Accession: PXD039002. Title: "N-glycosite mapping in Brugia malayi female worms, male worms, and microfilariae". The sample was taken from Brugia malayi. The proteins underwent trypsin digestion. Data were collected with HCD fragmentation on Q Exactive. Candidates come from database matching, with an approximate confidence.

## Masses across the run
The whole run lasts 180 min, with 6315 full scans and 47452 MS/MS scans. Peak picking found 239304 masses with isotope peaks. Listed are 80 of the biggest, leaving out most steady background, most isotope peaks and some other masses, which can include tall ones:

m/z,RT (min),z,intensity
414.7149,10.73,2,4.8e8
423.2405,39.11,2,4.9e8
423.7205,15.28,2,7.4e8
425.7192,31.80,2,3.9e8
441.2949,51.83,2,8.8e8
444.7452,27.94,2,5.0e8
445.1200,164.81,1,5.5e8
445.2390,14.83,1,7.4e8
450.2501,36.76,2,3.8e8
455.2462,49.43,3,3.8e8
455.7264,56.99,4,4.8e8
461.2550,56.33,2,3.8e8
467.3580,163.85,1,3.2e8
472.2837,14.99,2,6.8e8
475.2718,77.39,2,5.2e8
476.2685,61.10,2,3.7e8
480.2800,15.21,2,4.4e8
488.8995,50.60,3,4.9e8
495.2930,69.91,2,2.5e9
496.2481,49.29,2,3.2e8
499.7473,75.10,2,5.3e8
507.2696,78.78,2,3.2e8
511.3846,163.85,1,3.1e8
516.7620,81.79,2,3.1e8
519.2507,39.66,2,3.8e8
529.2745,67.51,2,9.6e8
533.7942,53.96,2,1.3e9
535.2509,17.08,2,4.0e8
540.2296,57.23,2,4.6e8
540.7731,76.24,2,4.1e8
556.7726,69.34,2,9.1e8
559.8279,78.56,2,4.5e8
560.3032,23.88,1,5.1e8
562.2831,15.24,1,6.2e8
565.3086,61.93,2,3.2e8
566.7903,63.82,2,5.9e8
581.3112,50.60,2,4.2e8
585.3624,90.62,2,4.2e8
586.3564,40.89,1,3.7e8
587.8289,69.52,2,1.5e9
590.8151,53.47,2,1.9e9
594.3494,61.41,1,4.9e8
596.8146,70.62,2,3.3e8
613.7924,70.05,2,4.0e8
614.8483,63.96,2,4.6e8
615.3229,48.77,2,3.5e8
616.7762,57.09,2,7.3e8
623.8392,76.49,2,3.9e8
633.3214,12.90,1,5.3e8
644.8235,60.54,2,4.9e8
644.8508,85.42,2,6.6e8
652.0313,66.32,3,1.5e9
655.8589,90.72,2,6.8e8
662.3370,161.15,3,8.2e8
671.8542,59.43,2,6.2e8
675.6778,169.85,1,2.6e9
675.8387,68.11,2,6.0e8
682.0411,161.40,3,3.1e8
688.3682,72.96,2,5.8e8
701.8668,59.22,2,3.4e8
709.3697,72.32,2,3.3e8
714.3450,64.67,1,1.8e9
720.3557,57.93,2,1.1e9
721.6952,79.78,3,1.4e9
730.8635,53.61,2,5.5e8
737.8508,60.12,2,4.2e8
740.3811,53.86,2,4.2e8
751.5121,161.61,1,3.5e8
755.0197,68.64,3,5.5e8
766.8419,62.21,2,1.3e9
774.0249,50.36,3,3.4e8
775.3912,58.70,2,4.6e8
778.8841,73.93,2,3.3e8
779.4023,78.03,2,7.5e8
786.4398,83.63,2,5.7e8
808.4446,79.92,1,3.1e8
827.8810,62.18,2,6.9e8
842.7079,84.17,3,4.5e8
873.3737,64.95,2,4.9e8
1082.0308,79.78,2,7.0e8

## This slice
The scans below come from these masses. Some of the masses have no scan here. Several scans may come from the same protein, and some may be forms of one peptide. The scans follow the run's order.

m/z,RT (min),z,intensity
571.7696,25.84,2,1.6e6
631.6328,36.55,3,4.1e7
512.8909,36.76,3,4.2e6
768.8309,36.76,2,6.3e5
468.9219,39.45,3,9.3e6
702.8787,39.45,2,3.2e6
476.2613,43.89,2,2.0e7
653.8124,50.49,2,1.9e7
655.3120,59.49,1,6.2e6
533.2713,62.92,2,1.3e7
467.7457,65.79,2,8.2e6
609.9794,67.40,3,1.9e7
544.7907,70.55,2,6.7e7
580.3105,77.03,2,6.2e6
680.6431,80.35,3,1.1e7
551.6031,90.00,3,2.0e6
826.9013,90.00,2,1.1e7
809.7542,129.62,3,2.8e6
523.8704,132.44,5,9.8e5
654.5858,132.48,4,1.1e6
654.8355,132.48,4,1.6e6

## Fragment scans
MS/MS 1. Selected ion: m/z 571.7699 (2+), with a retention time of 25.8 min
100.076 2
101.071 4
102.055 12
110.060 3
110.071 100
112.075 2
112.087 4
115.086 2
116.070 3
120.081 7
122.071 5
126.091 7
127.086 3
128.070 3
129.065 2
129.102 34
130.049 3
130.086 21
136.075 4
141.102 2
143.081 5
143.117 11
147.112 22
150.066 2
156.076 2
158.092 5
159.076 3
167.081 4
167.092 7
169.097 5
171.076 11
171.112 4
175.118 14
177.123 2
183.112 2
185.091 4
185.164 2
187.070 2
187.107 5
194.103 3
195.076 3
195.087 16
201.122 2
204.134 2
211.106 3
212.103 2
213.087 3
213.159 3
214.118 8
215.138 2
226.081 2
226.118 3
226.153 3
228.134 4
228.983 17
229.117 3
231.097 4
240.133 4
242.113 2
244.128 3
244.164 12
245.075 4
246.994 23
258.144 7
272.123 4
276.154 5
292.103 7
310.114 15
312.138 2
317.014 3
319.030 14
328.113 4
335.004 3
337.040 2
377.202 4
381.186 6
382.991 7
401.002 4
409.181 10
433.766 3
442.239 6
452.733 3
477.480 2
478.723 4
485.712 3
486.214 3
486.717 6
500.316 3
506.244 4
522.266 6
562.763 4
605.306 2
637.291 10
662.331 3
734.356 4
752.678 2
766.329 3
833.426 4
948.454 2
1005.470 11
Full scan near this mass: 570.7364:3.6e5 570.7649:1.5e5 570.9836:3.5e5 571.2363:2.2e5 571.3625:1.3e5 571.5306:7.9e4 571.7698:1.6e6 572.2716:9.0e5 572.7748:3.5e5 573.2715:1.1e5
Possible sequences:
1) HGDVLDETEK | 0.99
Annotation:
- 102.06: E immonium
- 110.07: H immonium
- 129.10: y1-H2O
- 130.09: y1-NH3
- 147.11: y1
- 167.09: a2
- 195.09: b2
- 258.14: y2-H2O
- 272.12: GDV internal
- 276.15: y2
- 292.10: b3-H2O
- 310.11: b3
- 377.20: y3
- 381.19: a4
- 409.18: b4
- 506.24: y4
- 522.27: b5
- 562.76: parent-H2O^2+
- 637.29: b6
- 734.36: y6
- 766.33: b7
- 833.43: y7
- 948.45: y8
- 1005.47: y9

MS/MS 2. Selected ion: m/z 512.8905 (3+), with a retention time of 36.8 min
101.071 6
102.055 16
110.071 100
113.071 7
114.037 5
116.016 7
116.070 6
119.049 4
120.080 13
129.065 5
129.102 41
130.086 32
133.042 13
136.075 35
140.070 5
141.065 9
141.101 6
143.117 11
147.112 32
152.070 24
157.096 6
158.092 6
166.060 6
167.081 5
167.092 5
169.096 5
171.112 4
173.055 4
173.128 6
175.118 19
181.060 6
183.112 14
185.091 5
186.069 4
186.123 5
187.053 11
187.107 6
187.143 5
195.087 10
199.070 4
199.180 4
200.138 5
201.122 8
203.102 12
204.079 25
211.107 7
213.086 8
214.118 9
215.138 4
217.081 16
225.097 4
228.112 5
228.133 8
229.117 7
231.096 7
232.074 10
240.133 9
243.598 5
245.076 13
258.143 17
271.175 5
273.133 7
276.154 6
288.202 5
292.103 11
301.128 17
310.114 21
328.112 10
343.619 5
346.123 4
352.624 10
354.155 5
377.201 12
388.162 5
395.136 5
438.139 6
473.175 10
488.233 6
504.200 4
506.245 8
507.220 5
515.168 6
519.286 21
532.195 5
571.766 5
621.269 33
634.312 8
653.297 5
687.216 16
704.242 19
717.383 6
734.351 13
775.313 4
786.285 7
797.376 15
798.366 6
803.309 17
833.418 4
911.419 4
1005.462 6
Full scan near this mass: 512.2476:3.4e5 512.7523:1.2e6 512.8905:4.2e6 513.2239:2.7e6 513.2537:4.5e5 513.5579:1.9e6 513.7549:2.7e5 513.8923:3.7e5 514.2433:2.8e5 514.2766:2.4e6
Relative to scan 1, the neutral mass is about 394.12 Da heavier. Shared peaks include scan 1's y1, y2, y3, y4, y6, y7 and y9. Moved by the same mass: scan 1's b3 to 704.24 (b6 here), b4 to 803.31 (b7 here).
Possible sequences:
1) C(+57.02)AYHGDVLDETEK | 0.99
Annotation:
- 102.06: E immonium
- 110.07: H immonium
- 129.10: y1-H2O
- 130.09: y1-NH3
- 133.04: a1
- 136.08: Y immonium
- 147.11: y1
- 167.09: HG-CO internal
- 173.06: GD internal
- 195.09: HG internal
- 201.12: LD-CO internal
- 203.10: ET-CO internal
- 204.08: a2
- 213.09: ET-H2O internal
- 217.08: DE-CO internal
- 229.12: LD internal
- 231.10: ET internal
- 232.07: b2
- 245.08: DE internal
- 258.14: y2-H2O
- 273.13: YH-CO internal
- 276.15: y2
- 301.13: YH internal
- 310.11: HGD internal
- 328.11: DET-H2O internal
- 343.62: b6-H2O^2+
- 346.12: DET internal
- 352.62: b6^2+
- 377.20: y3
- 395.14: b3
- 473.18: YHGD internal
- 488.23: y4-H2O
- 504.20: a4
- 506.25: y4
- 532.20: b4
- 571.77: y10^2+
- 621.27: y5
- 653.30: y11^2+
- 704.24: b6
- 734.35: y6
- 775.31: a7
- 803.31: b7
- 833.42: y7
- 1005.46: y9

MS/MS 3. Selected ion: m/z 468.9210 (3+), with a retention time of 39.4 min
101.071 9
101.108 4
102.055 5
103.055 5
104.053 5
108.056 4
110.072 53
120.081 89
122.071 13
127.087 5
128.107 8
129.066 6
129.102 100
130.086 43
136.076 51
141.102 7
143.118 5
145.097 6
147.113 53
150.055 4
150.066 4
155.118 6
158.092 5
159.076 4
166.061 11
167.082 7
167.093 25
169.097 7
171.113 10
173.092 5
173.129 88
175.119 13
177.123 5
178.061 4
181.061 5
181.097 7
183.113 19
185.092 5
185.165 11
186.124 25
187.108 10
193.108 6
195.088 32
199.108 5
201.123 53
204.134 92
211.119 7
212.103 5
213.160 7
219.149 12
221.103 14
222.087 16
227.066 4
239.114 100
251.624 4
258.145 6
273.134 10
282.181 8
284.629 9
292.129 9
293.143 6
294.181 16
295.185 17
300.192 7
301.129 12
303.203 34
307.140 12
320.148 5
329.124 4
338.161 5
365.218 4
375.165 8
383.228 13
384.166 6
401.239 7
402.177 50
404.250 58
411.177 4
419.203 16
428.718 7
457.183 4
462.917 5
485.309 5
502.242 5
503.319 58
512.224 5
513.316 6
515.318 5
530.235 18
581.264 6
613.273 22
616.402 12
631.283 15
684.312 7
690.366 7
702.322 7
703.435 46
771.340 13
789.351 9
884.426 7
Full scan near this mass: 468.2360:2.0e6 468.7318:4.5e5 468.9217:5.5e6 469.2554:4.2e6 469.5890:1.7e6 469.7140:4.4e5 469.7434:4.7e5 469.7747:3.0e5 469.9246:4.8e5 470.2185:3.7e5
Possible sequences:
1) THYQTASLVTVGK | 0.99
Annotation:
- 101.07: Q immonium
- 101.11: K immonium
- 110.07: H immonium
- 129.10: y1-H2O
- 130.09: y1-NH3
- 136.08: Y immonium
- 145.10: TA-CO internal
- 147.11: y1
- 159.08: AS internal
- 173.09: TA internal
- 173.13: SL-CO internal
- 183.11: SL-H2O internal
- 185.17: LV-CO internal
- 186.12: y2-H2O
- 187.11: y2-NH3
- 201.12: SL internal
- 204.13: y2
- 211.12: a2
- 213.16: LV internal
- 221.10: b2-H2O
- 239.11: b2
- 258.15: TVG internal
- 273.13: HY-CO internal
- 292.13: YQ internal
- 300.19: y6-NH3^2+
- 301.13: HY internal
- 303.20: y3
- 307.14: b5-H2O^2+
- 384.17: b3-H2O
- 401.24: SLVT internal
- 402.18: b3
- 404.25: y4
- 462.92: parent-H2O^3+
- 485.31: y5-H2O
- 502.24: a4
- 503.32: y5
- 512.22: b4-H2O
- 530.24: b4
- 613.27: b5-H2O
- 616.40: y6
- 631.28: b5
- 684.31: b6-H2O
- 702.32: b6
- 703.44: y7
- 771.34: b7-H2O
- 789.35: b7
- 884.43: b8-H2O

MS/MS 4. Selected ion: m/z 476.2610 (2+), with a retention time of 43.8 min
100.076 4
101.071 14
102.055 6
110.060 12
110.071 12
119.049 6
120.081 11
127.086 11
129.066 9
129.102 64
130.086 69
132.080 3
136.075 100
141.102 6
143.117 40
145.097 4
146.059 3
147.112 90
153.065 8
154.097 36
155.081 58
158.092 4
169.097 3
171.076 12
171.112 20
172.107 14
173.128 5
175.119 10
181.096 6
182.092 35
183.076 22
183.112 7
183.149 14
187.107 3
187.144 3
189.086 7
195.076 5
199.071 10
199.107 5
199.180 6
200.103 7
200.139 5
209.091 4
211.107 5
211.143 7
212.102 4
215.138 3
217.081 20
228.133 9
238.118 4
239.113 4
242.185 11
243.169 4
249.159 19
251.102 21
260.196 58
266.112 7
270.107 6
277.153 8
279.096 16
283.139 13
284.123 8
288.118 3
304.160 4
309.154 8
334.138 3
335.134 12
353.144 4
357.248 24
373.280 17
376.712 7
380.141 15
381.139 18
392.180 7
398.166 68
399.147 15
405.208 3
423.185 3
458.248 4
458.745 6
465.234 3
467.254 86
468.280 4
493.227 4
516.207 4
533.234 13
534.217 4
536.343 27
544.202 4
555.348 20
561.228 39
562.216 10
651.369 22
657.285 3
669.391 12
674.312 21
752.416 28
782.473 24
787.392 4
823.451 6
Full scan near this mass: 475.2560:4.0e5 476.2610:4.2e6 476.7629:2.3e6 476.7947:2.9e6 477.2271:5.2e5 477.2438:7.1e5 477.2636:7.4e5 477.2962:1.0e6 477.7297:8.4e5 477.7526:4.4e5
Possible sequences:
1) QATDYILK | 0.99
Annotation:
- 101.07: a1
- 129.10: y1-H2O
- 130.09: y1-NH3
- 136.08: Y immonium
- 147.11: y1
- 172.11: a2
- 182.09: b2-H2O
- 183.08: b2-NH3
- 189.09: TD-CO internal
- 199.07: TD-H2O internal
- 200.10: b2
- 217.08: TD internal
- 242.19: y2-H2O
- 243.17: y2-NH3
- 249.16: YI-CO internal
- 251.10: DY-CO internal
- 260.20: y2
- 270.11: ATD-H2O internal
- 277.15: YI internal
- 279.10: DY internal
- 283.14: b3-H2O
- 284.12: b3-NH3
- 288.12: ATD internal
- 373.28: y3
- 376.71: y6^2+
- 380.14: TDY internal
- 392.18: DYI internal
- 398.17: b4-H2O
- 399.15: b4-NH3
- 467.25: parent-H2O^2+
- 493.23: TDYI internal
- 536.34: y4
- 561.23: b5-H2O
- 562.22: b5-NH3
- 651.37: y5
- 674.31: b6-H2O
- 752.42: y6
- 787.39: b7-H2O
- 823.45: y7

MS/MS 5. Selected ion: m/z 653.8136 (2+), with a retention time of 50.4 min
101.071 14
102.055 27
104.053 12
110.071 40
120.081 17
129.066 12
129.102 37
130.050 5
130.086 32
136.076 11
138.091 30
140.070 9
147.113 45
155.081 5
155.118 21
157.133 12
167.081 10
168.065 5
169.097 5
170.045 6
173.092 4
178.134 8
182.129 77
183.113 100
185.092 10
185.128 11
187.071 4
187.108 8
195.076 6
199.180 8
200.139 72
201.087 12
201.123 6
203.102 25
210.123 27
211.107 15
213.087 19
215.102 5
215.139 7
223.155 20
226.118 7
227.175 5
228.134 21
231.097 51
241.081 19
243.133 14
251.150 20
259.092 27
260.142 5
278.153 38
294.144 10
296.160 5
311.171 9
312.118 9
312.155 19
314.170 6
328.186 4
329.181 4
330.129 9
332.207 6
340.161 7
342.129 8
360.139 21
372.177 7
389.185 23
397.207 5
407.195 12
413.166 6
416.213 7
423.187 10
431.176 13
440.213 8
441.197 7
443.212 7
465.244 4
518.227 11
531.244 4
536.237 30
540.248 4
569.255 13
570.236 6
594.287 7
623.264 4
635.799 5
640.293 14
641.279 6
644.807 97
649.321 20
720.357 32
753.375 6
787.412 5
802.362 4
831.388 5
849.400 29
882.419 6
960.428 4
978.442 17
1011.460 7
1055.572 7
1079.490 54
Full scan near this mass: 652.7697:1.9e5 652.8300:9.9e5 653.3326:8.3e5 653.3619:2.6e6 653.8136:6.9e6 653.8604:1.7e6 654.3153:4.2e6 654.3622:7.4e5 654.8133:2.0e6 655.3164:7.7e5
Possible sequences:
1) QVTEEAIEEMK | 0.99
Annotation:
- 101.07: a1
- 102.06: E immonium
- 104.05: M immonium
- 129.10: y1-H2O
- 130.09: y1-NH3
- 147.11: y1
- 157.13: AI-CO internal
- 173.09: EA-CO internal
- 183.11: VT-H2O internal
- 185.13: AI internal
- 200.14: a2
- 201.09: EA internal
- 201.12: VT internal
- 203.10: TE-CO internal
- 210.12: b2-H2O
- 211.11: b2-NH3
- 213.09: TE-H2O internal
- 215.14: IE-CO internal
- 228.13: b2
- 231.10: TE internal
- 241.08: EE-H2O internal
- 243.13: IE internal
- 259.09: EE internal
- 260.14: y2-H2O
- 278.15: y2
- 296.16: EAI-H2O internal
- 311.17: b3-H2O
- 312.12: EEA-H2O internal
- 312.16: b3-NH3
- 314.17: EAI internal
- 329.18: b3
- 330.13: EEA internal
- 342.13: TEE-H2O internal
- 360.14: TEE internal
- 372.18: IEE internal
- 389.19: y3-H2O
- 407.20: y3
- 431.18: TEEA internal
- 440.21: b4-H2O
- 441.20: b4-NH3
- 443.21: EEAI internal
- 518.23: y4-H2O
- 531.24: y9-H2O^2+
- 536.24: y4
- 540.25: y9^2+
- 569.26: b5-H2O
- 570.24: b5-NH3
- 640.29: b6-H2O
- 641.28: b6-NH3
- 644.81: parent-H2O^2+
- 649.32: y5
- 720.36: y6
- 753.38: b7-H2O
- 831.39: y7-H2O
- 849.40: y7
- 882.42: b8-H2O
- 960.43: y8-H2O
- 978.44: y8
- 1011.46: b9-H2O
- 1079.49: y9

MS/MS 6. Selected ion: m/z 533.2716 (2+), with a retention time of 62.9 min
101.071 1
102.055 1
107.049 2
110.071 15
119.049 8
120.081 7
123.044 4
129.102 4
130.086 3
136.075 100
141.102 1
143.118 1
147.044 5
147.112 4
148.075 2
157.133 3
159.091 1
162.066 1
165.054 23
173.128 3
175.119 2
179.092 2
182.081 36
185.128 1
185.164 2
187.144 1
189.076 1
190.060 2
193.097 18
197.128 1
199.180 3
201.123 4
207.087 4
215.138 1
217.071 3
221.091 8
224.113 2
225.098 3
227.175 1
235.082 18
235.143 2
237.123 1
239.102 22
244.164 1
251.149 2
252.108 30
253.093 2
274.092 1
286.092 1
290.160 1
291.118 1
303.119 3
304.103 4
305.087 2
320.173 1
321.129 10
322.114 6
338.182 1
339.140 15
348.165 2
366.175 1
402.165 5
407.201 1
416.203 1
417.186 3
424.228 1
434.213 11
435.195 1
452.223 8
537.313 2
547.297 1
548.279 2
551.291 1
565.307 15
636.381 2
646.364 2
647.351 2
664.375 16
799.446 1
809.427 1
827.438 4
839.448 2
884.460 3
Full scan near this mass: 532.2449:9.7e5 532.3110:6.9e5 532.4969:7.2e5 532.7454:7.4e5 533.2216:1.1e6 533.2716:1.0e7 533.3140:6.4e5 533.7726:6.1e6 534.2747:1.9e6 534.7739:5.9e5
Possible sequences:
1) NHSILVYGY | 0.99
Annotation:
- 110.07: H immonium
- 136.08: Y immonium
- 173.13: SI-CO internal
- 182.08: y1
- 199.18: IL-CO internal
- 201.12: SI internal
- 207.09: HS-H2O internal
- 221.09: y2-H2O
- 224.11: a2
- 225.10: HS internal
- 227.18: IL internal
- 235.08: b2-NH3
- 239.10: y2
- 252.11: b2
- 320.17: HSI-H2O internal
- 321.13: b3-H2O
- 322.11: b3-NH3
- 338.18: HSI internal
- 339.14: b3
- 402.17: y3
- 424.23: a4
- 434.21: b4-H2O
- 435.20: b4-NH3
- 452.22: b4
- 537.31: a5
- 547.30: b5-H2O
- 548.28: b5-NH3
- 565.31: b5
- 636.38: a6
- 646.36: b6-H2O
- 647.35: b6-NH3
- 664.38: b6
- 799.45: a7
- 809.43: b7-H2O
- 827.44: b7
- 884.46: b8

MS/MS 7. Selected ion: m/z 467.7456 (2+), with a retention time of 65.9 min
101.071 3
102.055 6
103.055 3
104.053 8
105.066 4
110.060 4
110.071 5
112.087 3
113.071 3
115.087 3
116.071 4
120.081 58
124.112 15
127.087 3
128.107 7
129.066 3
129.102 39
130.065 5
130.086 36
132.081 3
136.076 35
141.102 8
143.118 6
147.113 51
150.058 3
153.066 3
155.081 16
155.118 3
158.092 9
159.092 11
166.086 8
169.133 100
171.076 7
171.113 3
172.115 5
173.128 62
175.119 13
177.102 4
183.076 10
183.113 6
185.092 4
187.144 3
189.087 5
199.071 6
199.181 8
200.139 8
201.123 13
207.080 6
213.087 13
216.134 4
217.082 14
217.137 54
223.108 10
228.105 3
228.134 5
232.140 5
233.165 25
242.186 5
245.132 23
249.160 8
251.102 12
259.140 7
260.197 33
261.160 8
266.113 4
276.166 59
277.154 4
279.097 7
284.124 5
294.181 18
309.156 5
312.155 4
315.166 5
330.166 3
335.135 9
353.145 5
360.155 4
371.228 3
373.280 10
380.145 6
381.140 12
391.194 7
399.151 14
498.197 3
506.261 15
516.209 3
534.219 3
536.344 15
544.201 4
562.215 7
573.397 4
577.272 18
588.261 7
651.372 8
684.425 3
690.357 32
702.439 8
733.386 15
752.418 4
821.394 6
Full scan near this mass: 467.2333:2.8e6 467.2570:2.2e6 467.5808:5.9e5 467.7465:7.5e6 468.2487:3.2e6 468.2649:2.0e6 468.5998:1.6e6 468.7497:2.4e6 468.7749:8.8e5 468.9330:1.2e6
Relative to scan 4, this peptide measures about 17.03 Da lighter. Recurring here: that scan's y1, y2, y3, y4, y5 and y6. Shifted by that mass: scan 4's b2 to 183.08.
Possible sequences:
1) (-17.03)-QATDYILK | 0.99
Annotation:
- 101.07: Q immonium
- 129.10: y1-H2O
- 130.09: y1-NH3
- 136.08: Y immonium
- 147.11: y1
- 155.08: a2
- 183.08: b2
- 242.19: y2-H2O
- 260.20: y2
- 266.11: b3-H2O
- 284.12: b3
- 373.28: y3
- 380.15: TDY internal
- 381.14: b4-H2O
- 399.15: b4
- 534.22: a5
- 536.34: y4
- 544.20: b5-H2O
- 562.22: b5
- 651.37: y5
- 752.42: y6

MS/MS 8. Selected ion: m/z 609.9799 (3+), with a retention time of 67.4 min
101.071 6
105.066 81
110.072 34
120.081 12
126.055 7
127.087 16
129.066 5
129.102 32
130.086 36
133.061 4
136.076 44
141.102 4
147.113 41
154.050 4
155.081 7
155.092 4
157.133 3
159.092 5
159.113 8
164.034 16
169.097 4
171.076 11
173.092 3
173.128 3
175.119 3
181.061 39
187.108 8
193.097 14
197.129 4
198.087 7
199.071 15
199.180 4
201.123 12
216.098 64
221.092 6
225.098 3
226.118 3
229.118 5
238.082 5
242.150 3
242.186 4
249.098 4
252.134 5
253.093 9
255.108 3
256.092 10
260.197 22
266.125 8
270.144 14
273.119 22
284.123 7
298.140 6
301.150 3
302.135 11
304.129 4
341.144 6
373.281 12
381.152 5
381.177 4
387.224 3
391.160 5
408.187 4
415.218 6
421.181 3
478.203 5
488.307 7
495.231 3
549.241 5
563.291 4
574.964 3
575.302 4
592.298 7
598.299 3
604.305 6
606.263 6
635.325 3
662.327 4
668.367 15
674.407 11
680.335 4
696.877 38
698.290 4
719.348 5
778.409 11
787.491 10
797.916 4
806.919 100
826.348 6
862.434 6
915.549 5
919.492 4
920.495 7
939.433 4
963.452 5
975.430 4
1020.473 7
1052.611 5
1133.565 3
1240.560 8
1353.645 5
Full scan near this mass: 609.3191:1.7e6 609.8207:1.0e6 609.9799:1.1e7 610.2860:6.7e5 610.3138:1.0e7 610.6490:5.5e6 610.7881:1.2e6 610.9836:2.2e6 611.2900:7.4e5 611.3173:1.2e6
Possible sequences:
1) SQGYGPADHQISVDILK | 0.99
Annotation:
- 101.07: Q immonium
- 110.07: H immonium
- 127.09: GP-CO internal
- 129.10: y1-H2O
- 130.09: y1-NH3
- 136.08: Y immonium
- 141.10: PA-CO internal
- 147.11: y1
- 155.08: GP internal
- 159.11: SV-CO internal
- 169.10: PA internal
- 173.13: IS-CO internal
- 187.11: SV internal
- 193.10: GY-CO internal
- 198.09: b2-H2O
- 199.07: b2-NH3
- 201.12: IS internal
- 216.10: b2
- 221.09: GY internal
- 225.10: DH-CO internal
- 226.12: GPA internal
- 229.12: DI internal
- 242.15: QI internal
- 242.19: y2-H2O
- 253.09: DH internal
- 255.11: b3-H2O
- 256.09: b3-NH3
- 260.20: y2
- 266.13: HQ internal
- 273.12: b3
- 284.12: PAD internal
- 302.14: SVD internal
- 341.14: GPAD internal
- 373.28: y3
- 381.15: DHQ internal
- 415.22: ISVD internal
- 421.18: PADH internal
- 488.31: y4
- 549.24: PADHQ internal
- 604.31: parent-NH3^3+
- 662.33: PADHQI internal
- 668.37: y12^2+
- 674.41: y6
- 696.88: y13^2+
- 778.41: y14^2+
- 787.49: y7
- 797.92: y15-H2O^2+
- 806.92: y15^2+
- 862.43: y16-NH3^2+
- 915.55: y8
- 1052.61: y9

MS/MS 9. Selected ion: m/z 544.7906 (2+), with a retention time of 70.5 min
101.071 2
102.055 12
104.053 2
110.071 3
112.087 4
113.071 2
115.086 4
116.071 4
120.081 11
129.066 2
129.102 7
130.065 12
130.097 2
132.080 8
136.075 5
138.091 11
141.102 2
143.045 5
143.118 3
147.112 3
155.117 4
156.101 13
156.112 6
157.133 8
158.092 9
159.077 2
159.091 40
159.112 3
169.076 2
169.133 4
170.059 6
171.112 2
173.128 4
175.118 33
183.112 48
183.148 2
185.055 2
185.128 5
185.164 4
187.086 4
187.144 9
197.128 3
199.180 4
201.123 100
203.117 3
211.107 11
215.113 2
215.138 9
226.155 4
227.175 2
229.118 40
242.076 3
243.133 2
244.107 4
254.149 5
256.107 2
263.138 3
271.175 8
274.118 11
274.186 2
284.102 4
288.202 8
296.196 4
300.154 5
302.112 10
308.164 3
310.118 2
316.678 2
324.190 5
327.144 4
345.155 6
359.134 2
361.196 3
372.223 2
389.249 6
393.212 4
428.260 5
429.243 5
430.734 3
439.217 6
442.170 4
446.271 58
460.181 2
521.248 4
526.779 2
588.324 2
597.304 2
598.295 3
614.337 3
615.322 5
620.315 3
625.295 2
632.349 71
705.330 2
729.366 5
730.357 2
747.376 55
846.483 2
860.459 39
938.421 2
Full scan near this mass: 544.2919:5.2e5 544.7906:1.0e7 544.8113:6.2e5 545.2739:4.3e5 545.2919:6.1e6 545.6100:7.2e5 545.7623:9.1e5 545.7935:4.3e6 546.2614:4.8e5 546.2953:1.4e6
Possible sequences:
1) EVIDWGTIR | 0.99
Annotation:
- 102.06: a1
- 112.09: R-NH3 immonium
- 158.09: y1-NH3
- 159.08: GT internal
- 159.09: W immonium
- 175.12: y1
- 187.14: TI-CO internal
- 197.13: TI-H2O internal
- 201.12: a2
- 211.11: b2-H2O
- 215.14: TI internal
- 229.12: b2
- 244.11: WG internal
- 271.18: y2-NH3
- 274.12: DW-CO internal
- 288.20: y2
- 302.11: DW internal
- 308.16: y5-NH3^2+
- 316.68: y5^2+
- 324.19: b3-H2O
- 327.14: WGT-H2O internal
- 345.16: WGT internal
- 359.13: DWG internal
- 372.22: y3-NH3
- 389.25: y3
- 428.26: y4-H2O
- 429.24: y4-NH3
- 430.73: y7^2+
- 439.22: b4-H2O
- 446.27: y4
- 460.18: DWGT internal
- 614.34: y5-H2O
- 615.32: y5-NH3
- 625.30: b5-H2O
- 632.35: y5
- 729.37: y6-H2O
- 747.38: y6
- 860.46: y7

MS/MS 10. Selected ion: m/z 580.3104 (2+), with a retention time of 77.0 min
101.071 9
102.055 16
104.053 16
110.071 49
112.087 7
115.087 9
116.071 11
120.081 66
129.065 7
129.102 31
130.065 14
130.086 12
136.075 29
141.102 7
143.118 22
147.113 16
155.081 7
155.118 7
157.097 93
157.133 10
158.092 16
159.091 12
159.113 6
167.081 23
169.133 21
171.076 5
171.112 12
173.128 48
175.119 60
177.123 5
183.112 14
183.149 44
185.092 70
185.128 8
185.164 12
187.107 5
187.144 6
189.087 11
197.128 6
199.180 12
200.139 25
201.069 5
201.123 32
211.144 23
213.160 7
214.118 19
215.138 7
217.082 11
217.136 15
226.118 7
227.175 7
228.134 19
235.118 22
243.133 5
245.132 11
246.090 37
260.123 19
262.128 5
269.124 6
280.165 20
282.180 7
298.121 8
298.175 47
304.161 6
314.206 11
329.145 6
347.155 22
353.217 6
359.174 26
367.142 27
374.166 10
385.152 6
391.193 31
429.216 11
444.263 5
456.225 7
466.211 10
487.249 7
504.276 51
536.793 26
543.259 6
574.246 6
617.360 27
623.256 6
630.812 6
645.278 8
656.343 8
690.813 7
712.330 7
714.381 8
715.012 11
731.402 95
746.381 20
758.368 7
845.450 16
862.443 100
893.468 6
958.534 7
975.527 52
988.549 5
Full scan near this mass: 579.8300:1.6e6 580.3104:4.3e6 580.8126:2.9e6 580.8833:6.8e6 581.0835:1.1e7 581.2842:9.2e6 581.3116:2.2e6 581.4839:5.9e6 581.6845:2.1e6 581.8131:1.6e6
Possible sequences:
1) SPLMNILSER | 0.99
Annotation:
- 102.06: E immonium
- 104.05: M immonium
- 112.09: R-NH3 immonium
- 157.10: a2
- 158.09: y1-NH3
- 167.08: b2-H2O
- 173.13: LS-CO internal
- 175.12: y1
- 183.11: LS-H2O internal
- 183.15: PL-CO internal
- 185.09: b2
- 189.09: SE-CO internal
- 199.18: IL-CO internal
- 200.14: NI-CO internal
- 201.12: LS internal
- 211.14: PL internal
- 217.08: SE internal
- 217.14: LM-CO internal
- 227.18: IL internal
- 228.13: NI internal
- 245.13: LM internal
- 246.09: MN internal
- 280.17: b3-H2O
- 298.18: b3
- 304.16: y2
- 314.21: ILS internal
- 359.17: LMN internal
- 374.17: y3-NH3
- 391.19: y3
- 429.22: b4
- 456.23: PLMN internal
- 487.25: y4-NH3
- 504.28: y4
- 536.79: y9^2+
- 543.26: b5
- 617.36: y5
- 656.34: b6
- 714.38: y6-NH3
- 731.40: y6
- 862.44: y7
- 975.53: y8

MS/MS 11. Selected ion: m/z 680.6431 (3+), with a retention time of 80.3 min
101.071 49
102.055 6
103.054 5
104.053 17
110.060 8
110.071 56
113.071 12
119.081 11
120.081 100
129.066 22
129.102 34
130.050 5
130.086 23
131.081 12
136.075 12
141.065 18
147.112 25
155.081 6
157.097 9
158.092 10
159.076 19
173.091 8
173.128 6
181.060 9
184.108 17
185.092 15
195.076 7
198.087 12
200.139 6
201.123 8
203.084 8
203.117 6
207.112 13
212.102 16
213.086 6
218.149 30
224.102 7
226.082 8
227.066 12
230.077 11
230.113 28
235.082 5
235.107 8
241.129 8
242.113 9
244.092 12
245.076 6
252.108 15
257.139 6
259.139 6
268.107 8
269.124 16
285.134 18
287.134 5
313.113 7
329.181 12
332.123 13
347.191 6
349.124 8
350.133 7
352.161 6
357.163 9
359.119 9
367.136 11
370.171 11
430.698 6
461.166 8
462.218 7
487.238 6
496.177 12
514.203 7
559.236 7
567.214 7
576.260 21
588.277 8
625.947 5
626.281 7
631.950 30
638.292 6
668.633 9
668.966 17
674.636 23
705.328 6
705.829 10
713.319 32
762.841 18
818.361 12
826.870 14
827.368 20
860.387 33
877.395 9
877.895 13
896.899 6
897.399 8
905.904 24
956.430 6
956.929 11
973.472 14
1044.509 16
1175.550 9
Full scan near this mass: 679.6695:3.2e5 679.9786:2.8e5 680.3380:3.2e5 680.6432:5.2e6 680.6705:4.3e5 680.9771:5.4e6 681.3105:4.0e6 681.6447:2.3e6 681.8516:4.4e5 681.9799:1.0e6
Possible sequences:
1) GATGTQDSFMALFHNDEAK | 0.99
Annotation:
- 101.07: a2
- 102.06: E immonium
- 104.05: M immonium
- 110.07: H immonium
- 120.08: F immonium
- 129.07: b2
- 129.10: y1-H2O
- 130.09: y1-NH3
- 131.08: TG-CO internal
- 141.07: TG-H2O internal
- 147.11: y1
- 155.08: AT-H2O internal
- 159.08: TG internal
- 173.09: AT internal
- 200.14: y2-H2O
- 201.12: y2-NH3
- 203.08: MA internal
- 207.11: SF-CO internal
- 212.10: b3-H2O
- 218.15: y2
- 227.07: DE-H2O internal
- 230.08: ND internal
- 230.11: b3
- 235.11: SF internal
- 244.09: QD internal
- 245.08: DE internal
- 252.11: HN internal
- 257.14: FH-CO internal
- 259.14: a4
- 269.12: b4-H2O
- 285.13: FH internal
- 287.13: b4
- 329.18: y3-H2O
- 332.12: DSF-H2O internal
- 347.19: y3
- 350.13: DSF internal
- 357.16: y6^2+
- 359.12: NDE internal
- 367.14: HND internal
- 370.17: b5-H2O
- 430.70: y7^2+
- 462.22: y4
- 487.24: y8^2+
- 496.18: HNDE internal
- 514.20: FHND internal
- 559.24: y5-NH3
- 576.26: y5
- 588.28: y10^2+
- 674.64: parent-H2O^3+
- 705.33: y12^2+
- 705.83: y12^2+ M+1
- 713.32: y6
- 762.84: y13^2+
- 818.36: y14-NH3^2+
- 826.87: y14^2+
- 827.37: y14^2+ M+1
- 860.39: y7
- 877.40: y15^2+
- 877.90: y15^2+ M+1
- 896.90: y16-H2O^2+
- 897.40: y16-NH3^2+
- 905.90: y16^2+
- 956.43: y17^2+
- 956.93: y17^2+ M+1
- 973.47: y8
- 1044.51: y9
- 1175.55: y10

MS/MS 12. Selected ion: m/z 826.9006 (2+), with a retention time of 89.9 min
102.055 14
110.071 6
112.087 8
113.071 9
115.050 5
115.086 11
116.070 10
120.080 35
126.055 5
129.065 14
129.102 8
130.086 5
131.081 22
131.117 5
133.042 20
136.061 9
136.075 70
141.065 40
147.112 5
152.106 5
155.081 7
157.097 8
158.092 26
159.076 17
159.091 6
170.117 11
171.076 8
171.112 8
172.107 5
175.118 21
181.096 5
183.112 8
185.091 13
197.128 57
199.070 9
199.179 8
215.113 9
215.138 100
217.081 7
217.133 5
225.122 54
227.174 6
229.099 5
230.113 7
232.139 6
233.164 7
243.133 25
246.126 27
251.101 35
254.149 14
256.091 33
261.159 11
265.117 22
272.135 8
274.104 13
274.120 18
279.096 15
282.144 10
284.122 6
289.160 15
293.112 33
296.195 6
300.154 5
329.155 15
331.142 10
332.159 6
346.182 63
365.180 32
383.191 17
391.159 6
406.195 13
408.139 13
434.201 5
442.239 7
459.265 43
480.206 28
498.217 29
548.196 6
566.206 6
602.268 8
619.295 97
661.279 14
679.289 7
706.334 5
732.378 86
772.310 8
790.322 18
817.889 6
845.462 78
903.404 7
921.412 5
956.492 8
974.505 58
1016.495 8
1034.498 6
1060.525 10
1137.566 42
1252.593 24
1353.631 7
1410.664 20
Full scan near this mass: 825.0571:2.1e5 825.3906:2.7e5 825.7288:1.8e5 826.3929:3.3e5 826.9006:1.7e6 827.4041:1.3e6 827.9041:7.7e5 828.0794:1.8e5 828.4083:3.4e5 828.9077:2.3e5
Possible sequences:
1) ELGTDYELLC(+57.02)LGGGR | 0.99
Annotation:
- 102.06: a1
- 112.09: R-NH3 immonium
- 115.05: GG internal
- 131.08: GT-CO internal
- 133.04: C(cam) immonium
- 136.08: Y immonium
- 141.07: GT-H2O internal
- 158.09: y1-NH3
- 159.08: GT internal
- 171.11: LG internal
- 175.12: y1
- 199.07: TD-H2O internal
- 199.18: LL-CO internal
- 215.11: y2-NH3
- 215.14: a2
- 217.08: TD internal
- 225.12: b2-H2O
- 227.17: LL internal
- 232.14: y2
- 243.13: b2
- 246.13: LC(+57.02)-CO internal
- 251.10: DY-CO internal
- 256.09: GTD-H2O internal
- 265.12: YE-CO internal
- 272.14: y3-NH3
- 274.10: GTD internal
- 274.12: LC(+57.02) internal
- 279.10: DY internal
- 282.14: b3-H2O
- 289.16: y3
- 293.11: YE internal
- 300.15: b3
- 329.16: y4-NH3
- 331.14: C(+57.02)LG internal
- 346.18: y4
- 383.19: b4-H2O
- 406.20: YEL internal
- 408.14: DYE internal
- 442.24: y5-NH3
- 459.27: y5
- 498.22: b5-H2O
- 602.27: y6-NH3
- 619.30: y6
- 661.28: b6-H2O
- 679.29: b6
- 732.38: y7
- 790.32: b7-H2O
- 817.89: parent-H2O^2+
- 845.46: y8
- 903.40: b8-H2O
- 921.41: b8
- 956.49: y9-H2O
- 974.51: y9
- 1016.50: b9-H2O
- 1034.50: b9
- 1137.57: y10
- 1252.59: y11
- 1353.63: y12
- 1410.66: y13

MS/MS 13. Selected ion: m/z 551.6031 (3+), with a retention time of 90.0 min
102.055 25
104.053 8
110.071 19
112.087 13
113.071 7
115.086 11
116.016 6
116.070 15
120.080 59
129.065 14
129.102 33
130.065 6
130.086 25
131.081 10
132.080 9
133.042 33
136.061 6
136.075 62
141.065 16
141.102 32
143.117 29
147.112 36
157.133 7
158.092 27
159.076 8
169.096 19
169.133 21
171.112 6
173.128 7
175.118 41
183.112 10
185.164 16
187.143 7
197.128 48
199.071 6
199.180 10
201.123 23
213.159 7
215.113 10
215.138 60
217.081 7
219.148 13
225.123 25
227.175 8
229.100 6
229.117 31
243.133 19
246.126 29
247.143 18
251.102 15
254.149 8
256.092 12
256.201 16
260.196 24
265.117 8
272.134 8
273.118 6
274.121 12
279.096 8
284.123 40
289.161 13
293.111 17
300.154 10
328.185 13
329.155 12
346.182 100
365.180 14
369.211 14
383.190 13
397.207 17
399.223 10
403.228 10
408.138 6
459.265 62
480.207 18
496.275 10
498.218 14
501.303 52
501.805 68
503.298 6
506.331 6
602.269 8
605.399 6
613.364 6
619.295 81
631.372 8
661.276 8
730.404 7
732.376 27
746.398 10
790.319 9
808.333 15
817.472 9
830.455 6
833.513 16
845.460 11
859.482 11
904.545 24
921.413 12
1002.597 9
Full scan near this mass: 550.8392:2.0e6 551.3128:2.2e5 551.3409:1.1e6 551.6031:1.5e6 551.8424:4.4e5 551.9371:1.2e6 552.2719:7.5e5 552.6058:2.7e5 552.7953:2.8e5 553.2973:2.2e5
The same neutral mass as scan 12, at another charge and at about the same time. The peaks in common include scan 12's b8, y1, y3, y4, y5, y6, y7 and y8.
Possible sequences:
1) ELGTDYELLC(+57.02)LGGGR | 0.99
Annotation:
- 102.06: a1
- 112.09: R-NH3 immonium
- 133.04: C(cam) immonium
- 136.08: Y immonium
- 158.09: y1-NH3
- 175.12: y1
- 215.11: y2-NH3
- 215.14: a2
- 225.12: b2-H2O
- 243.13: b2
- 272.13: y3-NH3
- 289.16: y3
- 300.15: b3
- 329.16: y4-NH3
- 346.18: y4
- 383.19: b4-H2O
- 408.14: DYE internal
- 459.27: y5
- 498.22: b5-H2O
- 602.27: y6-NH3
- 619.30: y6
- 661.28: b6-H2O
- 732.38: y7
- 790.32: b7-H2O
- 808.33: b7
- 845.46: y8
- 921.41: b8
Another precursor seems to contribute: VPADIVFVIK (2+), giving y1 147.11, b2 197.13, y2 260.20, b5 496.28, y4 506.33, y5 605.40, y7 833.51, y8 904.55

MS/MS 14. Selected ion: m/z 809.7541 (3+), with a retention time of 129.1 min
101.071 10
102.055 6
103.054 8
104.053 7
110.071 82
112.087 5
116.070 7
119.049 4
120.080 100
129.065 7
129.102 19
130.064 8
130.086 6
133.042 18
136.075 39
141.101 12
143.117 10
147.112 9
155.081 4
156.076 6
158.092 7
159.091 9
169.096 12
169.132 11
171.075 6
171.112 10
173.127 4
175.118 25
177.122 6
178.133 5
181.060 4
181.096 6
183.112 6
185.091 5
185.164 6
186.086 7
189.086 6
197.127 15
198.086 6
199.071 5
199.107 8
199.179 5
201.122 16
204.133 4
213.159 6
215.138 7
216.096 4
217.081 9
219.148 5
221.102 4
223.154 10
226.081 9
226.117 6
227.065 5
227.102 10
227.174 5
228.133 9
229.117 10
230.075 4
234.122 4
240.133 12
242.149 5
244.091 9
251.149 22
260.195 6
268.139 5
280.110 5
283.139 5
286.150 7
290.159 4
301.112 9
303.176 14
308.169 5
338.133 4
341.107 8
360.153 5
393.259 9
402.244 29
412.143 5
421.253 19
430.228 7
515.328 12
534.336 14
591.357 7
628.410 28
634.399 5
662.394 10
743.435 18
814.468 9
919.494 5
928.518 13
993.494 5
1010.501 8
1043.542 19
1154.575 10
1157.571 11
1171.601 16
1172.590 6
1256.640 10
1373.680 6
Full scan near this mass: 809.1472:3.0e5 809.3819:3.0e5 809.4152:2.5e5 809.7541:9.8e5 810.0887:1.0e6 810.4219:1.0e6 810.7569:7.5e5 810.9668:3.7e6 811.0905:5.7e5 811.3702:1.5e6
Possible sequences:
1) GIIHLGATSC(+57.02)FVQDNADLIVQR | 0.99
Annotation:
- 101.07: Q immonium
- 110.07: H immonium
- 112.09: R-NH3 immonium
- 120.08: F immonium
- 129.07: GA internal
- 133.04: C(cam) immonium
- 143.12: a2
- 158.09: y1-NH3
- 171.08: TS-H2O internal
- 171.11: b2
- 175.12: y1
- 185.16: IV-CO internal
- 186.09: NA internal
- 189.09: TS internal
- 199.18: II-CO internal
- 201.12: DL-CO internal
- 213.16: IV internal
- 216.10: QD-CO internal
- 223.15: IH-CO internal
- 227.17: II internal
- 228.13: VQ internal
- 229.12: DL internal
- 230.08: DN internal
- 242.15: LGA internal
- 244.09: QD internal
- 251.15: IH internal
- 286.15: y2-NH3
- 301.11: DNA internal
- 303.18: y2
- 308.17: HLG internal
- 393.26: a4
- 402.24: y3
- 421.25: b4
- 515.33: y4
- 534.34: b5
- 591.36: b6
- 628.41: y5
- 634.40: a7
- 662.39: b7
- 743.44: y6
- 814.47: y7
- 928.52: y8
- 1010.50: b10
- 1043.54: y9
- 1154.58: y10-NH3
- 1157.57: b11
- 1171.60: y10
- 1256.64: b12

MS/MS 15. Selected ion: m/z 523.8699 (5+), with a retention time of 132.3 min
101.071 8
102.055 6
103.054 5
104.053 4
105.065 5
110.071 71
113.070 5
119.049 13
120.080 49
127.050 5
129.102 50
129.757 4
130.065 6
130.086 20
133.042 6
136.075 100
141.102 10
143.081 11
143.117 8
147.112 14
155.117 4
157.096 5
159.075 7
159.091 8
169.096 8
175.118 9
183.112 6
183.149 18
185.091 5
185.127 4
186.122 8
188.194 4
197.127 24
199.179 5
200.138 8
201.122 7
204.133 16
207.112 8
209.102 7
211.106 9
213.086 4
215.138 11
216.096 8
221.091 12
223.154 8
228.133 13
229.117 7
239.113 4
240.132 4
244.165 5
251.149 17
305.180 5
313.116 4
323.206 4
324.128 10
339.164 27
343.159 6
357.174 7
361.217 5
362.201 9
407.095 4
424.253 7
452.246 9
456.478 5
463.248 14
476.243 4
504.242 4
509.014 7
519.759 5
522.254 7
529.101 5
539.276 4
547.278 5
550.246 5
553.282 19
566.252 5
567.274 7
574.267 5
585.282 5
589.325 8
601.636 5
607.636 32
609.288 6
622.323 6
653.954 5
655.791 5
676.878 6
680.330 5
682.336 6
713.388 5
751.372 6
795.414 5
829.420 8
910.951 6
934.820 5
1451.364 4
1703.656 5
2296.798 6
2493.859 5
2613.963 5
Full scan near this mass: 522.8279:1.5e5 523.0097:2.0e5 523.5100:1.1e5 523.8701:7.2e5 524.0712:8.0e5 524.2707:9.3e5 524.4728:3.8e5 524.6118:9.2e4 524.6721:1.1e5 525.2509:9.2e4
Possible sequences:
1) ELNLDPIYGVNTHLHADHITGTGK | 0.99
Annotation:
- 102.06: a1
- 110.07: H immonium
- 129.10: y1-H2O
- 130.09: y1-NH3
- 136.08: Y immonium
- 147.11: y1
- 157.10: GV internal
- 159.08: TG internal
- 185.09: DP-CO internal
- 186.12: y2-H2O
- 200.14: LN-CO internal
- 201.12: LD-CO internal
- 204.13: y2
- 209.10: HA internal
- 213.09: DP internal
- 215.14: a2
- 216.10: NT internal
- 221.09: YG internal
- 223.15: HL-CO internal
- 228.13: LN internal
- 229.12: LD internal
- 239.11: TH internal
- 251.15: HL internal
- 305.18: y3
- 324.13: HAD internal
- 339.16: b3-H2O
- 343.16: NLD internal
- 357.17: b3
- 362.20: y4
- 452.25: b4-H2O
- 463.25: y5
- 553.28: y16^3+
- 567.27: b5-H2O
- 585.28: b5
- 607.64: y17^3+
- 682.34: b6
- 713.39: y7
- 751.37: y14^2+
- 795.41: b7
- 829.42: y16^2+
- 910.95: y17^2+

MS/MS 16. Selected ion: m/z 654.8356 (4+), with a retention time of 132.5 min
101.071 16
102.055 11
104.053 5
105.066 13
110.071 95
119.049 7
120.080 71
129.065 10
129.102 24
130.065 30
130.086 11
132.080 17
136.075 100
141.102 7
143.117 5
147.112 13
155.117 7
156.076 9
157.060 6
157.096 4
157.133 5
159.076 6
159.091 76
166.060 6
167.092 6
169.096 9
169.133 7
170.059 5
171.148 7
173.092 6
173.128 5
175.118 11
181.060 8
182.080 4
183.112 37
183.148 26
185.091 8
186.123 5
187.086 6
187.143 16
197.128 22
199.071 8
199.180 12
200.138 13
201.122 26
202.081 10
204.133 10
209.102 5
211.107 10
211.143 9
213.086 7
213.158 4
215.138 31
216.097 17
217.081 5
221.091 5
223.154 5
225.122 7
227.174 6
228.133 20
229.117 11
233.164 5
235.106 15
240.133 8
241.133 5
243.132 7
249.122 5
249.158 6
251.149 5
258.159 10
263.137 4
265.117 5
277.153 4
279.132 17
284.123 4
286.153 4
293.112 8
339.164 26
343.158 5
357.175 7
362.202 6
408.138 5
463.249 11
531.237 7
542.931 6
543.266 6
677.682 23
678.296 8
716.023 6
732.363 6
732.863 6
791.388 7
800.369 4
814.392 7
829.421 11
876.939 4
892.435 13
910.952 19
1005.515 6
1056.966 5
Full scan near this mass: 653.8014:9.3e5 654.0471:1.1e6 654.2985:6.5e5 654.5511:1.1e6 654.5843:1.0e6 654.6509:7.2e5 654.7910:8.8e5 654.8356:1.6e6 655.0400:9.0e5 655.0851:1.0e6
Possible sequences:
1) ELNLDPIYGVNTHLHADHITGTGK with an M+1 precursor | 0.90
Annotation:
- 102.06: a1
- 110.07: H immonium
- 129.10: y1-H2O
- 130.09: y1-NH3
- 136.08: Y immonium
- 147.11: y1
- 173.09: y4-NH3^2+
- 186.12: y2-H2O
- 204.13: y2
- 215.14: a2
- 216.10: GTG internal
- 225.12: b2-H2O
- 243.13: b2
- 339.16: b3-H2O
- 343.16: NLD internal
- 357.18: b3
- 362.20: y4
- 463.25: y5
- 677.68: y19^3+
- 716.02: y20^3+
- 829.42: y16^2+
- 910.95: y17^2+

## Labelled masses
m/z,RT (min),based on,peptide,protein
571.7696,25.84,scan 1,HGDVLDETEK,bma-phip-1.2
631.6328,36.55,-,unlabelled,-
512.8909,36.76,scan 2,C(+57.02)AYHGDVLDETEK,bma-phip-1.2
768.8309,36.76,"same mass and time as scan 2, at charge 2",C(+57.02)AYHGDVLDETEK,bma-phip-1.2
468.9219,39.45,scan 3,THYQTASLVTVGK,bma-adsl-1
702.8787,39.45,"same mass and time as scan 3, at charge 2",THYQTASLVTVGK,bma-adsl-1
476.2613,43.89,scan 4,QATDYILK,bma-adsl-1
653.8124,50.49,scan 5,QVTEEAIEEMK,bma-adsl-1
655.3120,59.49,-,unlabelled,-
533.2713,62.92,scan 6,NHSILVYGY,bma-phip-1.2
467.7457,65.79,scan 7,(-17.03)-QATDYILK,bma-adsl-1
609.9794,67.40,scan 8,SQGYGPADHQISVDILK,bma-phip-1.2
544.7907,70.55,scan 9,EVIDWGTIR,bma-adsl-1
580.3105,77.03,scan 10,SPLMNILSER,bma-adsl-1
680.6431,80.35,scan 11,GATGTQDSFMALFHNDEAK,bma-adsl-1
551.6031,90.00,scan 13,ELGTDYELLC(+57.02)LGGGR,bma-phip-1.2
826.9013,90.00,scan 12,ELGTDYELLC(+57.02)LGGGR,bma-phip-1.2
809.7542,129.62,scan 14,GIIHLGATSC(+57.02)FVQDNADLIVQR,bma-adsl-1
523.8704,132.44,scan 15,ELNLDPIYGVNTHLHADHITGTGK,bma-ethe-1
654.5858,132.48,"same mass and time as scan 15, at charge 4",ELNLDPIYGVNTHLHADHITGTGK,bma-ethe-1
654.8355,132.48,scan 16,ELNLDPIYGVNTHLHADHITGTGK with an M+1 precursor,bma-ethe-1

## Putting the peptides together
- Scans 1, 2, 6, 8, 12 and 13: 5 peptides of Sex-regulated protein janus-B (bma-phip-1.2, A0A0H5SAA7). These scans cover residues 42-69 and 76-101 of its 116 residues.
- Scans 3, 4, 5, 7, 9, 10, 11 and 14: 7 peptides of Adenylosuccinate lyase (bma-adsl-1, A0A0I9N4H5). These scans cover residues 23-32, 56-66, 70-78, 104-133, 158-170 and 200-218 of its 483 residues.